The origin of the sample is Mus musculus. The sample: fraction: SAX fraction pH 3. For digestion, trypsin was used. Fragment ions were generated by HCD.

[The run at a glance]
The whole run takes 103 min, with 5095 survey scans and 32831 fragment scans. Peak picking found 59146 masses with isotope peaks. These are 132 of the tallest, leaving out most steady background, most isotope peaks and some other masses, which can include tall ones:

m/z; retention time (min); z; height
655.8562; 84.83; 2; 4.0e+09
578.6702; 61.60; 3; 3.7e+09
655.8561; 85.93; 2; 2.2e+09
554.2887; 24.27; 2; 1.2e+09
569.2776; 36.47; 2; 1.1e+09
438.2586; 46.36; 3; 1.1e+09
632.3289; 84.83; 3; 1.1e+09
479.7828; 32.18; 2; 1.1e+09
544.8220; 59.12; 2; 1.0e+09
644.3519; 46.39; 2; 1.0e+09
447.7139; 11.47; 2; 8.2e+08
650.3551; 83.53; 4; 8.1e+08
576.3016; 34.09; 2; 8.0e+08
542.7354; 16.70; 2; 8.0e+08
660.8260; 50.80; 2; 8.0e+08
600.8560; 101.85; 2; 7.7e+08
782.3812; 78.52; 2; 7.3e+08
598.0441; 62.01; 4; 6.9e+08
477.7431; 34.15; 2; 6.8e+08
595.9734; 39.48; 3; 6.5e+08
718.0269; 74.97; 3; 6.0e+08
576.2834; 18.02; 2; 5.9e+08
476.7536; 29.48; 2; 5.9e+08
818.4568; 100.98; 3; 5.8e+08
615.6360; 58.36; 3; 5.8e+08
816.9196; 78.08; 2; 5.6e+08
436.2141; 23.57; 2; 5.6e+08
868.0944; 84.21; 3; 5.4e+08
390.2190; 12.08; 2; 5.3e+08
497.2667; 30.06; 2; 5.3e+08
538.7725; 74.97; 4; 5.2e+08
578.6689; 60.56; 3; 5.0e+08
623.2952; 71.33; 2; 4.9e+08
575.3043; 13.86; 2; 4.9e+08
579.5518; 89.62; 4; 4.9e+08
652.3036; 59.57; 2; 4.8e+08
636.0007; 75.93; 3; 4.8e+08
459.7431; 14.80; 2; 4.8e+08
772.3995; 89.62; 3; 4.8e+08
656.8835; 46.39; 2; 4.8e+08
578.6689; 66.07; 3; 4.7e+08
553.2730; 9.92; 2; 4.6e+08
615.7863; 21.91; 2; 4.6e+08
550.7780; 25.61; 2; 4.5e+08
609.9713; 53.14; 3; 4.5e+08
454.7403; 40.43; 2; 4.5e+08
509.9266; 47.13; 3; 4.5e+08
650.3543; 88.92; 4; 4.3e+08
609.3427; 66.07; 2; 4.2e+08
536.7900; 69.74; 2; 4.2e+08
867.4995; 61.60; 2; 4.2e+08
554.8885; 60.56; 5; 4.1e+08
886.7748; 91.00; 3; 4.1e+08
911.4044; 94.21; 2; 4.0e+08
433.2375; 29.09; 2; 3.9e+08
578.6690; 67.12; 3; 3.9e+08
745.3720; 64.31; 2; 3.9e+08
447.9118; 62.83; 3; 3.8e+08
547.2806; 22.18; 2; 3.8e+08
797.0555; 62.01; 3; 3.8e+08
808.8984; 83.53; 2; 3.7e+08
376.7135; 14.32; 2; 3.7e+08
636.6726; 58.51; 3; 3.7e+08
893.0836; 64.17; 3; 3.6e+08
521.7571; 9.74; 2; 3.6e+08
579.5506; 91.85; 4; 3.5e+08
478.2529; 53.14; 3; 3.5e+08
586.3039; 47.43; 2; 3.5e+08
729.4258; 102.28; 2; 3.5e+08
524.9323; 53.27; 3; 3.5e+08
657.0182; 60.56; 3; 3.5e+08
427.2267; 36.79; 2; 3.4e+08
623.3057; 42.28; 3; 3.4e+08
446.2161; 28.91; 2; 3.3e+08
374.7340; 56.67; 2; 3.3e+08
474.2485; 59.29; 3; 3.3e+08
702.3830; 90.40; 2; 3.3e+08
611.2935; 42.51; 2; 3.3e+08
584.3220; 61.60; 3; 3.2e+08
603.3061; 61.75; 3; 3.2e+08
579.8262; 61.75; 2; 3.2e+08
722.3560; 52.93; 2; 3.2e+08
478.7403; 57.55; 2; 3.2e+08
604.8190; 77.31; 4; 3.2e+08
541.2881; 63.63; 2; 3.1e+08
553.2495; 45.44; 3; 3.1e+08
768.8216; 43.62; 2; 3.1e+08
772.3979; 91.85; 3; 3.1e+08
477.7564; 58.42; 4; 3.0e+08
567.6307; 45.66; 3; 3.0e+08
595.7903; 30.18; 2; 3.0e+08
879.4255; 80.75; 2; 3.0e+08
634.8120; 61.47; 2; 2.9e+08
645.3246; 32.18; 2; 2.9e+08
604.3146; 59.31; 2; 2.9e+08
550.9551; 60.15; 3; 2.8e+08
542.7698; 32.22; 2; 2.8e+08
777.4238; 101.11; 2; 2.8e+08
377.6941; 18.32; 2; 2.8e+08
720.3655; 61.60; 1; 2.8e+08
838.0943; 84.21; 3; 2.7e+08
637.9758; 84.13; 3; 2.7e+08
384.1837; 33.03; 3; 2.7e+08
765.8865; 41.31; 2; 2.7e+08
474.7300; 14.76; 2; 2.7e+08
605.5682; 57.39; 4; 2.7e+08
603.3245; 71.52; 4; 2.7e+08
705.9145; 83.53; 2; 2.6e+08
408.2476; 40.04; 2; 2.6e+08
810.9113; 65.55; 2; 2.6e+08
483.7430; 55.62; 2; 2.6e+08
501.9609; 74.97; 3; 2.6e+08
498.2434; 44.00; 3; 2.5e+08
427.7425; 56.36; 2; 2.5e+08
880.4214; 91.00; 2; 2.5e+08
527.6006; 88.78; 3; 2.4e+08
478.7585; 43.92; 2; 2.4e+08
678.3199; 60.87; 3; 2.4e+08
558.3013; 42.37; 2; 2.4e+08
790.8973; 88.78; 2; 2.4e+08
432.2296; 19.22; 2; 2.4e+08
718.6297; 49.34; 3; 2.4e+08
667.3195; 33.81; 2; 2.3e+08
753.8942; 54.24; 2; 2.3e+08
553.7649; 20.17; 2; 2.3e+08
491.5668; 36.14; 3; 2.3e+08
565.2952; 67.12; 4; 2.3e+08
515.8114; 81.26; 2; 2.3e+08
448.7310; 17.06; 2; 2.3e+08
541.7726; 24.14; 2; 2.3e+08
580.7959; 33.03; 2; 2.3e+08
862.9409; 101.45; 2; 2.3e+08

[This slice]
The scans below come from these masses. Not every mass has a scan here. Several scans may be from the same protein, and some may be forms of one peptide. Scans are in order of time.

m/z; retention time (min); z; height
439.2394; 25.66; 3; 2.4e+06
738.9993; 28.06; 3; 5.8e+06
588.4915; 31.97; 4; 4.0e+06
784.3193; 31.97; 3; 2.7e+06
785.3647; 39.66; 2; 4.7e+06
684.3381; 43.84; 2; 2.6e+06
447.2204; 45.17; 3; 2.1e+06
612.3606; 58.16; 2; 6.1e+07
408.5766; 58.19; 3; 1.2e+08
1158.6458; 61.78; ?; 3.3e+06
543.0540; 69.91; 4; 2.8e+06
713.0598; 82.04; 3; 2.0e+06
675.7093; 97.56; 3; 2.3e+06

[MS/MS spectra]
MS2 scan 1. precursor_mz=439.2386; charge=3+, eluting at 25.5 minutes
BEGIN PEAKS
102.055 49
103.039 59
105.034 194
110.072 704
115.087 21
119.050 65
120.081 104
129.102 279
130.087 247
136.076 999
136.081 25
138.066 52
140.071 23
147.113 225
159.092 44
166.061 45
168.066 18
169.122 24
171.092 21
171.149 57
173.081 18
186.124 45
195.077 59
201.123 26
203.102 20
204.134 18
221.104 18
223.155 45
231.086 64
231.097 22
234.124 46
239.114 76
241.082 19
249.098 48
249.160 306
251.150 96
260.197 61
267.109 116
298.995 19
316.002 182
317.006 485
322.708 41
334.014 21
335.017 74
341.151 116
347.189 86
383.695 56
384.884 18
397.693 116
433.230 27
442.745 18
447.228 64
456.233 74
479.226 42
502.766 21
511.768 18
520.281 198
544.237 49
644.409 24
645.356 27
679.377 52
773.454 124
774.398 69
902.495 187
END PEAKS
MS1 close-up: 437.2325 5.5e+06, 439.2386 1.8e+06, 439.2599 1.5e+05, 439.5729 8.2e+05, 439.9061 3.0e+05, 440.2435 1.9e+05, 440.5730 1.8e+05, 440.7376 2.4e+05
Matched peaks: y1 = 147.113, y5 = 644.409, y5 2+ = 322.708, y6 = 773.454, y7 = 902.495, y8 2+ = 520.281, y8 3+ = 347.189, y9 3+ = 384.884, b7 2+ = 479.226, y1-H2O = 129.102, y1-NH3 = 130.087, y7-H2O 2+ = 442.745, y8-NH3 2+ = 511.768, a2 = 249.160, precursor-H2O 3+ = 433.230, int(LH-CO) = 223.155, int(HE-CO) = 239.114, int(HE-H2O) = 249.098, int(LH) = 251.150, int(HE) = 267.109, int(EEER) = 544.237, imm(E) = 102.055, imm(H) = 110.072, imm(Y) = 136.076
Possible identities:
1. YLHEEERIVK (very strong, 99%)
Protein: Sickle tail protein (Skt, A2AQ25)

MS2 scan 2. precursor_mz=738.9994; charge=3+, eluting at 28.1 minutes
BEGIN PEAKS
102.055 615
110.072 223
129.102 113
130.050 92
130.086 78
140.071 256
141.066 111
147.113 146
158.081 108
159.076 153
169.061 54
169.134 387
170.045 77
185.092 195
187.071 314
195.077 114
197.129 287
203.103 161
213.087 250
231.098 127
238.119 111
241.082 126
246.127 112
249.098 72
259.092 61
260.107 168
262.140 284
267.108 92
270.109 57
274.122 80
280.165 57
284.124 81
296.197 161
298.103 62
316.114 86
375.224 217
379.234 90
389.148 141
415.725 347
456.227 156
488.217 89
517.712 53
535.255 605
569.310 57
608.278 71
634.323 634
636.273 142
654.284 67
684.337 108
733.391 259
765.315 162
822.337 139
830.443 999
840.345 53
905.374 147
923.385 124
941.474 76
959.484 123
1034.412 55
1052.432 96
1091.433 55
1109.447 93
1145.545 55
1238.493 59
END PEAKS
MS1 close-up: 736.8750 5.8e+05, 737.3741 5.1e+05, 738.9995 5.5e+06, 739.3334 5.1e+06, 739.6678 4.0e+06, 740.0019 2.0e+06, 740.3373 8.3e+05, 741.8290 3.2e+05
Matched peaks: y1 = 147.113, y2 = 262.140, y3 = 375.224, y4 = 535.255, y5 = 634.323, y6 = 733.391, y7 = 830.443, y7 2+ = 415.725, y8 = 959.484, y10 = 1145.545, b2 = 231.098, b6 = 654.284, b8 = 840.345, y1-H2O = 129.102, y1-NH3 = 130.086, y8-H2O = 941.474, b2-H2O = 213.087, b3-H2O = 284.124, b6-H2O = 636.273, b7-H2O = 765.315, b8-H2O = 822.337, b9-H2O = 923.385, b10-H2O = 1052.432, b11-H2O = 1109.447, b12-H2O = 1238.493, a1 = 102.055, a2 = 203.103, int(AS-H2O) = 141.066, int(AS) = 159.076, int(EG-H2O) = 169.061, int(PV-CO) = 169.134, int(EG) = 187.071, int(PV) = 197.129, int(EE-H2O) = 241.082, int(C(+57.02)L-CO) = 246.127, int(HE-H2O) = 249.098, int(EE) = 259.092, int(VC(+57.02)) = 260.107, int(HE) = 267.108, int(C(+57.02)L) = 274.122, int(PVV) = 296.197, int(EGE-H2O) = 298.103, int(EGE) = 316.114, int(C(+57.02)LD) = 389.148, int(PVVC(+57.02)) = 456.227, int(VC(+57.02)LD) = 488.217, int(PVVC(+57.02)L) = 569.310, int(PVVC(+57.02)LD) = 684.337, imm(H) = 110.072
Possible identities:
1. ETASQHEGTEGEEPVVC(+57.02)LDK (very strong, 99%)
Protein: Sickle tail protein (Skt, A2AQ25)

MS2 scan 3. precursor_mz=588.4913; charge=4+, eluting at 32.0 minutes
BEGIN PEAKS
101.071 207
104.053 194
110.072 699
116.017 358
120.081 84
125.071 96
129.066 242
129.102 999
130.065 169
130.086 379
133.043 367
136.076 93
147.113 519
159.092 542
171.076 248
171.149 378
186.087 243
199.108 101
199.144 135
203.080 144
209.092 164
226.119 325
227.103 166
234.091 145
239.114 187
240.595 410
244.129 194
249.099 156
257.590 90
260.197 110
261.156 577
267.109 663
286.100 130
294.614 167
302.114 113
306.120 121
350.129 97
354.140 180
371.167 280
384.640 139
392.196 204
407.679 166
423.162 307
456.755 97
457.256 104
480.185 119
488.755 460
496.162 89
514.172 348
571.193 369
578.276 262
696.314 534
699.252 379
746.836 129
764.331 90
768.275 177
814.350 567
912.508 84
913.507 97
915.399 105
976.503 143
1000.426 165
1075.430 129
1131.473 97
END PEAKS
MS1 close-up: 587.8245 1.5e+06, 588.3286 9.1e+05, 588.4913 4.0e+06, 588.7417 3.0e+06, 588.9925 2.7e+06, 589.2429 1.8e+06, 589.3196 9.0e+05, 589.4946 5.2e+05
Matched peaks: y1 = 147.113, y2 = 261.156, y3 = 392.196, y4 = 578.276, y11 2+ = 696.314, y12 2+ = 746.836, b2 = 267.109, b3 = 354.140, b4 = 514.172, b4 2+ = 257.590, b5 = 571.193, b5 2+ = 286.100, b6 = 699.252, b6 2+ = 350.129, y1-H2O = 129.102, y1-NH3 = 130.086, y2-NH3 = 244.129, b2-H2O = 249.099, b4-H2O = 496.162, a2 = 239.114, int(GQ) = 186.087, int(TP) = 199.108, int(DW) = 302.114, imm(Q) = 101.071, imm(M) = 104.053, imm(H) = 110.072, imm(C(cam)) = 133.043, imm(W) = 159.092
Possible identities:
1. HESC(+57.02)GQC(+57.02)TPC(+57.02)REGVDWMNK (very strong, 99%)
Protein: NADH dehydrogenase [ubiquinone] flavoprotein 1, mitochondrial (Ndufv1, Q91YT0)

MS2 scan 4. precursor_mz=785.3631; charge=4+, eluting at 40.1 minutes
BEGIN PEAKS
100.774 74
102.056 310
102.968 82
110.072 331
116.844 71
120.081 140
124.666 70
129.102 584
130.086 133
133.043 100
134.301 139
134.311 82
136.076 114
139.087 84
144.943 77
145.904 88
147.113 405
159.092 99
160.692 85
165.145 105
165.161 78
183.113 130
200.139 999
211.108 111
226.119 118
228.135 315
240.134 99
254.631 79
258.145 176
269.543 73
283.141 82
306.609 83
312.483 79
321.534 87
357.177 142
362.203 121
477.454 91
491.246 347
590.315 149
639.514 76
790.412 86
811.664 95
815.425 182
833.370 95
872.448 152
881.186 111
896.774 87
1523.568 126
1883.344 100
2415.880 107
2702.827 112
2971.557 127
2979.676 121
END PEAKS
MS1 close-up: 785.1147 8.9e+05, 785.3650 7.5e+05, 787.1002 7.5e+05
Matched peaks: y1 = 147.113, y3 = 362.203, y4 = 491.246, y5 = 590.315, y7 = 815.425, y8 = 872.448, b2 = 228.135, b3 = 357.177, y1-H2O = 129.102, y1-NH3 = 130.086, y2-NH3 = 258.145, b2-NH3 = 211.108, a2 = 200.139, int(PQ) = 226.119, int(GPQ) = 283.141, imm(E) = 102.056, imm(H) = 110.072, imm(F) = 120.081, imm(C(cam)) = 133.043, imm(Y) = 136.076
Possible identities:
1. NLEFYHEDVRKSDVEC(+57.02)ENGPQVESQK at M+2 (moderate, 75%)
2. NLEFYHEDVRKSDVEC(+57.02)EN(+0.98)GPQVESQK at M+1 (very weak, 15%)
Deamidation and a 13C precursor both add about 1 Da.
Protein: Sickle tail protein (Skt, A2AQ25)

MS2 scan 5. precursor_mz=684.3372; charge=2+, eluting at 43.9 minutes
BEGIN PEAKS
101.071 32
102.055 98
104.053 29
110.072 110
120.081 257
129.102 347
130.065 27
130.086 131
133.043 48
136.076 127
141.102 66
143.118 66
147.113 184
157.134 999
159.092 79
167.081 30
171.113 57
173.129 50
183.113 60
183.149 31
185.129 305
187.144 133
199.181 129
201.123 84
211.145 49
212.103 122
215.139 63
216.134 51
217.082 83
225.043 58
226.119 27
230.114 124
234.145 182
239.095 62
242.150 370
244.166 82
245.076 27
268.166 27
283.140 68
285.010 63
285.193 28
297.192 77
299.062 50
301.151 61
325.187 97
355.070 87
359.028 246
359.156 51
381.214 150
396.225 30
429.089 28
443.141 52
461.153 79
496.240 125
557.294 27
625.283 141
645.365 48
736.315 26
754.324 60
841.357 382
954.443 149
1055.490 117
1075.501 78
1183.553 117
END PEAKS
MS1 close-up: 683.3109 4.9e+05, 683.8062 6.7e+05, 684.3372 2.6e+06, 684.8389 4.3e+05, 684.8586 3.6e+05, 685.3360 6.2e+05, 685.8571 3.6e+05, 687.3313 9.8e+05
Matched peaks: y1 = 147.113, y2 = 234.145, y3 = 381.214, y4 = 496.240, y5 = 625.283, y6 = 754.324, y7 = 841.357, y8 = 954.443, y9 = 1055.490, y11 = 1183.553, b2 = 185.129, b3 = 242.150, y1-H2O = 129.102, y1-NH3 = 130.086, y2-H2O = 216.134, y6-H2O = 736.315, b5-H2O = 396.225, a2 = 157.134, int(IG-CO) = 143.118, int(IG) = 171.113, int(IS-CO) = 173.129, int(IS-H2O) = 183.113, int(TI-CO) = 187.144, int(IS) = 201.123, int(GAT-H2O) = 212.103, int(TI) = 215.139, int(SE) = 217.082, int(GAT) = 230.114, int(ED) = 245.076, int(SEED) = 461.153, imm(E) = 102.055, imm(F) = 120.081
Possible identities:
1. AIGATISEEDFSK (very strong, 99%)
Protein: Integrin beta-6 (Itgb6, Q9Z0T9)

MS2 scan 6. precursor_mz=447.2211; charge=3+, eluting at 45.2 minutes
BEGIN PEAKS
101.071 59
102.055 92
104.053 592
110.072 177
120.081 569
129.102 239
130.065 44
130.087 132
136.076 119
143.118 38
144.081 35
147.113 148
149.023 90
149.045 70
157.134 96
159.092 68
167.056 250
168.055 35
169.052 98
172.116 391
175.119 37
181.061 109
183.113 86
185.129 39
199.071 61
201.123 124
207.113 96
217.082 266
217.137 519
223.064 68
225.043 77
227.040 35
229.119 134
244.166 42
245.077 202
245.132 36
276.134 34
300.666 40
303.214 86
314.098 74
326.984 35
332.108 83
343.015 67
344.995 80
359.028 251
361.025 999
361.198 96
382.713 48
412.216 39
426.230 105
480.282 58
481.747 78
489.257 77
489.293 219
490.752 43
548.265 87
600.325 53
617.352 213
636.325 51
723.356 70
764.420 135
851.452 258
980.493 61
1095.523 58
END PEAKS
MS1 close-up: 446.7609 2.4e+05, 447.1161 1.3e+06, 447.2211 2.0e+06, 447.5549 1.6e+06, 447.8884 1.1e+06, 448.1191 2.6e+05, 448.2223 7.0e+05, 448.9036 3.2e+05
Matched peaks: y1 = 147.113, y2 = 303.214, y3 = 489.293, y4 = 617.352, y5 = 764.420, y5 2+ = 382.713, y6 = 851.452, y6 2+ = 426.230, y7 = 980.493, y7 2+ = 490.752, y8 = 1095.523, y8 2+ = 548.265, b2 = 245.132, y1-H2O = 129.102, y1-NH3 = 130.087, y4-NH3 = 600.325, y4-NH3 2+ = 300.666, y7-H2O 2+ = 481.747, a2 = 217.137, int(ES-H2O) = 199.071, int(LD-CO) = 201.123, int(ES) = 217.082, int(LD) = 229.119, int(DE) = 245.077, int(FQ) = 276.134, int(DES-H2O) = 314.098, int(DES) = 332.108, imm(Q) = 101.071, imm(E) = 102.055, imm(M) = 104.053, imm(F) = 120.081, imm(W) = 159.092
Possible identities:
1. MLDESFQWRK (very strong, 99%)
Protein: Motile sperm domain-containing protein 2 (Mospd2, Q9CWP6)

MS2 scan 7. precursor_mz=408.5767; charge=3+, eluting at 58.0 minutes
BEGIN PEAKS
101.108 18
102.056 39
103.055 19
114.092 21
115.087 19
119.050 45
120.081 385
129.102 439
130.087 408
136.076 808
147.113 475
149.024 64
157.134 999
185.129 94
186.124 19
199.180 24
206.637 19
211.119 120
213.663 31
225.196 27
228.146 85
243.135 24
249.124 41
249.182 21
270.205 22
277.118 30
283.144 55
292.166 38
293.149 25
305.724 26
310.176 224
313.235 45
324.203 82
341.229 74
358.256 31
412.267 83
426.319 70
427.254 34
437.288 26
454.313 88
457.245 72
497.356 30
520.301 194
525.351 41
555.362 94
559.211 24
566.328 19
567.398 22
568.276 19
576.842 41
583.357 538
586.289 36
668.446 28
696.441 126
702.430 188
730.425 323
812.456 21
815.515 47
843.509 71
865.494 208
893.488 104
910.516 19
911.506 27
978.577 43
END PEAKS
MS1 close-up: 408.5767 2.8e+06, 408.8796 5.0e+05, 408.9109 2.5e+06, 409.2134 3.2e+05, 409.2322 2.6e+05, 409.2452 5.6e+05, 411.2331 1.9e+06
Matched peaks: y1 = 147.113, y2 = 310.176, y3 = 457.245, y4 = 586.289, y6 = 812.456, y8 2+ = 520.301, y9 2+ = 576.842, b2 = 185.129, b4 = 412.267, b4 2+ = 206.637, b5 = 525.351, y1-H2O = 129.102, y1-NH3 = 130.087, y2-H2O = 292.166, y2-NH3 = 293.149, y4-H2O = 568.276, a2 = 157.134, a5 = 497.356, int(AR) = 228.146, int(IE) = 243.135, int(EF-CO) = 249.124, int(EF) = 277.118, int(IAR) = 341.229, int(IARL) = 454.313, imm(K) = 101.108, imm(E) = 102.056, imm(F) = 120.081, imm(Y) = 136.076
Possible identities:
1. AIARLIEFYK (very strong, 99%)
Protein: NADH dehydrogenase [ubiquinone] flavoprotein 1, mitochondrial (Ndufv1, Q91YT0)

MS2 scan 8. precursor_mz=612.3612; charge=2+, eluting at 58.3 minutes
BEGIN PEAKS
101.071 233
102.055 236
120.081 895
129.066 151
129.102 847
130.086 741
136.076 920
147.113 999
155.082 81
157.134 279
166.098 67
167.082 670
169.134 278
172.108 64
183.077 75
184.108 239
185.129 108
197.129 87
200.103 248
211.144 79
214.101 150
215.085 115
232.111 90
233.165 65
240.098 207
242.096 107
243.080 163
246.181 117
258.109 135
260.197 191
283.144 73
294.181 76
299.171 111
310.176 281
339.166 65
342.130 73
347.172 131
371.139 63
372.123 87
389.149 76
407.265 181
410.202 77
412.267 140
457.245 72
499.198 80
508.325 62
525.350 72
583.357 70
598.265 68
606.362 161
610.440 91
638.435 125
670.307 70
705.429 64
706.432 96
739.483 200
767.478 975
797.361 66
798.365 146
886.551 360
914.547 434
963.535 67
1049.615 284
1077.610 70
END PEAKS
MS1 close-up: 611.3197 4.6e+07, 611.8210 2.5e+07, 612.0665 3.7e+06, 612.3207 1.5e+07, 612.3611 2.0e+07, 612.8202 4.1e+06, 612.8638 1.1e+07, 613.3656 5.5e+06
The same neutral mass as scan 7, at another charge and at about the same time. Shared peaks include that scan's b2, b4, b5, y1, y2 and y3.
Matched peaks: y1 = 147.113, y2 = 310.176, y3 = 457.245, b2 = 185.129, b4 = 412.267, b5 = 525.350, b6 = 638.435, b7 = 767.478, b8 = 914.547, b9 = 1077.610, y1-H2O = 129.102, y1-NH3 = 130.086, b5-NH3 = 508.325, a2 = 157.134, a6 = 610.440, a7 = 739.483, a8 = 886.551, a9 = 1049.615, imm(E) = 102.055, imm(F) = 120.081, imm(Y) = 136.076
Possible identities:
1. AIARLIEFYK (very strong, 99%)
Protein: NADH dehydrogenase [ubiquinone] flavoprotein 1, mitochondrial (Ndufv1, Q91YT0)
Probably co-isolated: QMEQVAQFLK [z=2] - y2 = 260.197, b3 = 389.149, y3 = 407.265, y5 = 606.362, y6 = 705.429

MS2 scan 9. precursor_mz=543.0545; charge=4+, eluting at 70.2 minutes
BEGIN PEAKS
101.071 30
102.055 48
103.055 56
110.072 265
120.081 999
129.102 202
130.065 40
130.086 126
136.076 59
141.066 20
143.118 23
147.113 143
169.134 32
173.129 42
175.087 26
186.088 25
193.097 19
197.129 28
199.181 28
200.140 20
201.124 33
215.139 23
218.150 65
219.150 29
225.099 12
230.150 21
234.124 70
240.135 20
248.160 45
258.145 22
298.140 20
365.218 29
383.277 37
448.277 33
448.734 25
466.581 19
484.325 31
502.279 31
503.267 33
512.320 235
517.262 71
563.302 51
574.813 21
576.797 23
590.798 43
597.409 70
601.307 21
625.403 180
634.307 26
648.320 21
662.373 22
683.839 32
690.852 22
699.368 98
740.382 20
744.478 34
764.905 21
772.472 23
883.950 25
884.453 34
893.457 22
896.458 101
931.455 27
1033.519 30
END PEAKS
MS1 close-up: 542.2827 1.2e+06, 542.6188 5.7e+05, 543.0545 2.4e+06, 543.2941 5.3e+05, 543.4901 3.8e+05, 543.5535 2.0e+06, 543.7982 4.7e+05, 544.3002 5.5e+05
Matched peaks: y1 = 147.113, y2 = 218.150, y3 = 365.218, y4 = 502.279, y10 2+ = 601.307, y12 2+ = 699.368, y12 3+ = 466.581, b3 = 383.277, b4 = 512.320, b5 = 625.403, b6 = 772.472, y1-H2O = 129.102, y1-NH3 = 130.086, y2-H2O = 200.140, y2-NH3 = 201.124, y12-NH3 2+ = 690.852, a4 = 484.325, a5 = 597.409, a6 = 744.478, int(PV-CO) = 169.134, int(PV) = 197.129, imm(Q) = 101.071, imm(E) = 102.055, imm(H) = 110.072, imm(F) = 120.081
Possible identities:
1. RLLELFPVNRQSVDHFAK (very strong, 99%)
Protein: eIF5-mimic protein 1 (Bzw2, Q91VK1)

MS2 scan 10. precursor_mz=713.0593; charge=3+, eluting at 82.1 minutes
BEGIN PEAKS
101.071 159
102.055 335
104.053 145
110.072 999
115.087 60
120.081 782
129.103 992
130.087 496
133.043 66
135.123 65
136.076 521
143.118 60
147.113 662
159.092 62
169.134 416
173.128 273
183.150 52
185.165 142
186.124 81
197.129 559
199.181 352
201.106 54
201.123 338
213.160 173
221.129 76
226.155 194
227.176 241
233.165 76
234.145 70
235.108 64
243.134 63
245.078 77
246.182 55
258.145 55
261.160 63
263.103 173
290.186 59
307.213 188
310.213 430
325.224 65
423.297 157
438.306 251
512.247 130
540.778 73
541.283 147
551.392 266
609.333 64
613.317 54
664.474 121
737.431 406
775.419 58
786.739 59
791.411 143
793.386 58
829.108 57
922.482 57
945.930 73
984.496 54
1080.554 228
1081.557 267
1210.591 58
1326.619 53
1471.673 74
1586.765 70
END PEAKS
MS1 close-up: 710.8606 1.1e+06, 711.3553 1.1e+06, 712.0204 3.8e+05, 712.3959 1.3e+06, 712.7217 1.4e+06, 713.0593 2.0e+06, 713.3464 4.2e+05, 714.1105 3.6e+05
Matched peaks: y1 = 147.113, y6 = 737.431, y9 = 1080.554, y9 2+ = 540.778, b2 = 226.155, b3 = 325.224, b4 = 438.306, b5 = 551.392, b6 = 664.474, y1-H2O = 129.103, y1-NH3 = 130.087, b3-H2O = 307.213, int(PVI) = 310.213, int(PVII) = 423.297, int(PMDIR) = 613.317, imm(E) = 102.055, imm(M) = 104.053, imm(F) = 120.081, imm(Y) = 136.076, y9 2+ 13C = 541.283, y9 13C = 1081.557
Possible identities:
1. KPVIIIFDEPMDIRSAYK at M+2 (strong, 90%)
Protein: Sickle tail protein (Skt, A2AQ25)

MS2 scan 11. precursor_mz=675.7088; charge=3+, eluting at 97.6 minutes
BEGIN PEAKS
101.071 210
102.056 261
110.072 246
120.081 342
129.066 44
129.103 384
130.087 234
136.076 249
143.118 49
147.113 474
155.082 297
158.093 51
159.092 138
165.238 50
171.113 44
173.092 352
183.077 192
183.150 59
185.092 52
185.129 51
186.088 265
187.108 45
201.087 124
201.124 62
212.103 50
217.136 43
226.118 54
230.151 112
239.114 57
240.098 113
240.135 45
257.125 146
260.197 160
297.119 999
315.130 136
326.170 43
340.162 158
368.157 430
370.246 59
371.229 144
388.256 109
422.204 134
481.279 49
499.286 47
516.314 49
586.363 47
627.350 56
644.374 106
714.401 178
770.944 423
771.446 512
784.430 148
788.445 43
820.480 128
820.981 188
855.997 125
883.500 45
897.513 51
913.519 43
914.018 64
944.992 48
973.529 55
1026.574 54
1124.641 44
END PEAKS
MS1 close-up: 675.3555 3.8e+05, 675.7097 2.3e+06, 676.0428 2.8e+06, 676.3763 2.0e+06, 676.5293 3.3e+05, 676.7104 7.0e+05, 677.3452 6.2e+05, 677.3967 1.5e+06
Matched peaks: y1 = 147.113, y2 = 260.197, y3 = 388.256, y4 = 516.314, y5 = 644.374, y8 = 973.529, y12 2+ = 714.401, y13 2+ = 770.944, y14 2+ = 820.480, y15 2+ = 855.997, b2 = 201.087, b3 = 315.130, y1-H2O = 129.103, y1-NH3 = 130.087, y3-H2O = 370.246, y3-NH3 = 371.229, y4-NH3 = 499.286, y5-NH3 = 627.350, b2-H2O = 183.077, b3-H2O = 297.119, b4-H2O = 368.157, a1 = 102.056, a2 = 173.092, int(AV-CO) = 143.118, int(AN-CO) = 158.093, int(AV) = 171.113, int(LA) = 185.129, int(AN) = 186.088, int(QQ) = 257.125, imm(Q) = 101.071, y13 2+ 13C = 771.446, y14 2+ 13C = 820.981
Possible identities:
1. EANAVLARLNSELQQQLK (very strong, 99%)
Protein: RalBP1-associated Eps domain-containing protein 2 (Reps2, Q80XA6)

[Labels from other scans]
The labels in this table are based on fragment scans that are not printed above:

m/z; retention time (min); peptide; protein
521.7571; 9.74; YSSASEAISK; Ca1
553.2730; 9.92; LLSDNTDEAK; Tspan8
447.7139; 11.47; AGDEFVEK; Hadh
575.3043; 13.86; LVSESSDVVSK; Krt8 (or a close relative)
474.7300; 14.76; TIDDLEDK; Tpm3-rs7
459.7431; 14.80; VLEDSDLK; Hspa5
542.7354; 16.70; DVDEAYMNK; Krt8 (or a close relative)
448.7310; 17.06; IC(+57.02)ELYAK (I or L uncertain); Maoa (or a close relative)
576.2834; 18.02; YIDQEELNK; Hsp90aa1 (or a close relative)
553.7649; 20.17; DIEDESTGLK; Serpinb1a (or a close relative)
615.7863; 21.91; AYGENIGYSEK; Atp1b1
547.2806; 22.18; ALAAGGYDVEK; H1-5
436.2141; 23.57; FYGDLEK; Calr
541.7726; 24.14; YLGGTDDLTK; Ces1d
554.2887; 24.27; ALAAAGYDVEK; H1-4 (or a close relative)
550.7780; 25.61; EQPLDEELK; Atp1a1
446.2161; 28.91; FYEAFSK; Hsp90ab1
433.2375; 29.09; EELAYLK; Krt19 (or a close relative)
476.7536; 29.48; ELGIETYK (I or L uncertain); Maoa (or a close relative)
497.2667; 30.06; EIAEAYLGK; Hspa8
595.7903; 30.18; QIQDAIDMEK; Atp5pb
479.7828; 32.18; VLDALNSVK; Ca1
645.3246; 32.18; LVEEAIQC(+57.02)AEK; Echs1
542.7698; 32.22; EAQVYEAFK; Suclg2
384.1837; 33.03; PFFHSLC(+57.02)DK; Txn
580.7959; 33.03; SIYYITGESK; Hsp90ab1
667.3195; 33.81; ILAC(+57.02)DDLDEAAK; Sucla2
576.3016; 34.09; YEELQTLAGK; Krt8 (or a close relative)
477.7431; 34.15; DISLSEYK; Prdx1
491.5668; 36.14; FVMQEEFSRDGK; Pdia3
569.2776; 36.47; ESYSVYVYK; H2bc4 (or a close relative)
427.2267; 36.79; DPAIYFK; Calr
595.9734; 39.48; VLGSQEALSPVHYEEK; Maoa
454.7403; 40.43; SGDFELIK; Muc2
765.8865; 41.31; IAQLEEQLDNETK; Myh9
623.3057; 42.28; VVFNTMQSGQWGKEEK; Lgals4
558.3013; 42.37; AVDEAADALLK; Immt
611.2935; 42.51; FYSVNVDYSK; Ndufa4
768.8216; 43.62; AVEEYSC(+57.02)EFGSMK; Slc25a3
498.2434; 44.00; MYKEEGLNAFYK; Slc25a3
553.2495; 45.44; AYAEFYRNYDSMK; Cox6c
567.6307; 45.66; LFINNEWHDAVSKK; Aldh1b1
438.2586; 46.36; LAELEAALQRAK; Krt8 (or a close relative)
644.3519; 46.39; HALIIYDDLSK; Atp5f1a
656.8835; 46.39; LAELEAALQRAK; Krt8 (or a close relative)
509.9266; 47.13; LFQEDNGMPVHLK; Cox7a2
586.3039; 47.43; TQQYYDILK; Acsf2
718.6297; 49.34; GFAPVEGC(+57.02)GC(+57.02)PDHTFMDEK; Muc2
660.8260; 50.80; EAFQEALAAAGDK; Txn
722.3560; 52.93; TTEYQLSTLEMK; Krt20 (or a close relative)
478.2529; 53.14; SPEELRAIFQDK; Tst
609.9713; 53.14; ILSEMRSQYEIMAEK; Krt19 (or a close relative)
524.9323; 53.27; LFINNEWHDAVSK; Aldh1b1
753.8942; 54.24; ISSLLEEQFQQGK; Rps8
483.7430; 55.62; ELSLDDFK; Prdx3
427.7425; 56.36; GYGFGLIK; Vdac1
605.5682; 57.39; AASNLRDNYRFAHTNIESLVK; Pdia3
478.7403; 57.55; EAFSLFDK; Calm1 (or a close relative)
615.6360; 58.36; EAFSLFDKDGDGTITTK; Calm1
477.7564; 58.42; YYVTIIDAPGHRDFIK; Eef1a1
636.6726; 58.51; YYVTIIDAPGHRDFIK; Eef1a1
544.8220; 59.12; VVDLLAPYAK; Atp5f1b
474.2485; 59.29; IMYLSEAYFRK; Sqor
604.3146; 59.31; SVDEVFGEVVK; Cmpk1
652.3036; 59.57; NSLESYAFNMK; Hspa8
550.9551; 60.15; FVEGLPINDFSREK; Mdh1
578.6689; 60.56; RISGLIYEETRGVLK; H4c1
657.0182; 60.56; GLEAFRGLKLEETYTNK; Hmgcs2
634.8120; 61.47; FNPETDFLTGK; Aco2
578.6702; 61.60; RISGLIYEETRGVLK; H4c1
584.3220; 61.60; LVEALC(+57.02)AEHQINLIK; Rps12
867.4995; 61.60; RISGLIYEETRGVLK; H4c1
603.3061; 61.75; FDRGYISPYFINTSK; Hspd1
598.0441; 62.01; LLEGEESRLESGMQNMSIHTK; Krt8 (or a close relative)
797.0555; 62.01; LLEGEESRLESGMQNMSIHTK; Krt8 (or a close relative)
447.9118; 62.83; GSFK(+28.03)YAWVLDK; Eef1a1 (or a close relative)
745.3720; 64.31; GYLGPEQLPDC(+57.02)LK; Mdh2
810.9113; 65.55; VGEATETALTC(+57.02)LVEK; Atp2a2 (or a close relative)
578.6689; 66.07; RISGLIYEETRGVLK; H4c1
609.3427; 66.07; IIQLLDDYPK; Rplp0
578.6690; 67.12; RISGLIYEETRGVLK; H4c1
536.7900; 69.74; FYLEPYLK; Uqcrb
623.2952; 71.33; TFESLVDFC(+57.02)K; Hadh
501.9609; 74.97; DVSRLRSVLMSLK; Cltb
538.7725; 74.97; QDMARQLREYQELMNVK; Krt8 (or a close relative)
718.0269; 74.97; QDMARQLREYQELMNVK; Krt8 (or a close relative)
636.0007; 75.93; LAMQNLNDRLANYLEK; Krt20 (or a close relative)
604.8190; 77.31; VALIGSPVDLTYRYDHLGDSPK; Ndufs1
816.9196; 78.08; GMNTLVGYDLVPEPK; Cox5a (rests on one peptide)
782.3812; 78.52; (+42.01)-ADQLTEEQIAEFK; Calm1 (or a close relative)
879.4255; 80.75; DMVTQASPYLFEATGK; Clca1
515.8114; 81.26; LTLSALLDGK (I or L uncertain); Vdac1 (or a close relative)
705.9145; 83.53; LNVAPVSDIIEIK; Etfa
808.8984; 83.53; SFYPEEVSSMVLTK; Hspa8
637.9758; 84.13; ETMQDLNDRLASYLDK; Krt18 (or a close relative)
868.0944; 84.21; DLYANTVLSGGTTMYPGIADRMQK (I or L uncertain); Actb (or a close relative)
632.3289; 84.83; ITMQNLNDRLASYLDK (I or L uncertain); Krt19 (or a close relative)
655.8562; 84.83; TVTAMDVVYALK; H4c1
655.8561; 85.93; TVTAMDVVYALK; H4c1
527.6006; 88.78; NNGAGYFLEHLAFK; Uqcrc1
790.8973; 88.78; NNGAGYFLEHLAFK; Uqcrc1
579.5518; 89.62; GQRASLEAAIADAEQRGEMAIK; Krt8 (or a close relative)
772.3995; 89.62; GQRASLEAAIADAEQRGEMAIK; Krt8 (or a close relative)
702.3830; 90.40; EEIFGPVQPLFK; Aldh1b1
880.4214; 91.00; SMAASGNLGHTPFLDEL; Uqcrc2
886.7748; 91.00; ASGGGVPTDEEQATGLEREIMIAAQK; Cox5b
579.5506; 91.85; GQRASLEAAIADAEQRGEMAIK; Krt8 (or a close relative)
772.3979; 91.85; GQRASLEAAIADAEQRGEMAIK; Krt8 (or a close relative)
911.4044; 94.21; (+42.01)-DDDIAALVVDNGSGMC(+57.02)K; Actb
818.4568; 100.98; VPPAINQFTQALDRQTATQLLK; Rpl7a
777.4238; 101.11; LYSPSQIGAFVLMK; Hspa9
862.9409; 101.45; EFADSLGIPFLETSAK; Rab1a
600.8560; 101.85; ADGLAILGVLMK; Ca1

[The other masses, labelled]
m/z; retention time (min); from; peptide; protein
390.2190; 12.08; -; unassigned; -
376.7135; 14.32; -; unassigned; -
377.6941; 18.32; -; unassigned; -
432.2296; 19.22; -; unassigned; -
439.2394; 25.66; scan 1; YLHEEERIVK; Skt
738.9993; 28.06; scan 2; ETASQHEGTEGEEPVVC(+57.02)LDK; Skt
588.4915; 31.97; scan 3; HESC(+57.02)GQC(+57.02)TPC(+57.02)REGVDWMNK; Ndufv1
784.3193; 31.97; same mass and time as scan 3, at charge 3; HESC(+57.02)GQC(+57.02)TPC(+57.02)REGVDWMNK; Ndufv1
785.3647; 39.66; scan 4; NLEFYHEDVRKSDVEC(+57.02)ENGPQVESQK at M+2 (uncertain); Skt
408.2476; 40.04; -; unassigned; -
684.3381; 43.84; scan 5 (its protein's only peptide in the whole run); AIGATISEEDFSK; Itgb6 (rests on one peptide)
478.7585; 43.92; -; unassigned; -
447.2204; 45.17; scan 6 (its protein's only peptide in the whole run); MLDESFQWRK; Mospd2 (rests on one peptide)
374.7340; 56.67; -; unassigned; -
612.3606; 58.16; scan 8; AIARLIEFYK; Ndufv1
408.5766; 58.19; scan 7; AIARLIEFYK; Ndufv1
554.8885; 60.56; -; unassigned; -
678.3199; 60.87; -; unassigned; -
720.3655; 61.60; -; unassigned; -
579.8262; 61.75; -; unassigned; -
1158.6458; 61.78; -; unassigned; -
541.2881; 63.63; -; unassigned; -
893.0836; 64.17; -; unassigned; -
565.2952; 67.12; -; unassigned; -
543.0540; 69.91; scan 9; RLLELFPVNRQSVDHFAK; Bzw2
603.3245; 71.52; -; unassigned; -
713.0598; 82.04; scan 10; KPVIIIFDEPMDIRSAYK at M+2; Skt
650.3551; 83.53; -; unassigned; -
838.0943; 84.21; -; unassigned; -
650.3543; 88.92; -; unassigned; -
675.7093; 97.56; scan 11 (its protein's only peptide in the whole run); EANAVLARLNSELQQQLK; Reps2 (rests on one peptide)
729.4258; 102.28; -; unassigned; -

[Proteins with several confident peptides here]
- Scans 1, 2, 4 and 10: 4 peptides of Sickle tail protein (Skt, A2AQ25). These scans cover residues 714-723, 1181-1206 and 1426-1463 of its 1946 residues.
- Scans 3, 7 and 8: 2 peptides of NADH dehydrogenase [ubiquinone] flavoprotein 1, mitochondrial (Ndufv1, Q91YT0). These scans cover residues 366-394 of its 464 residues.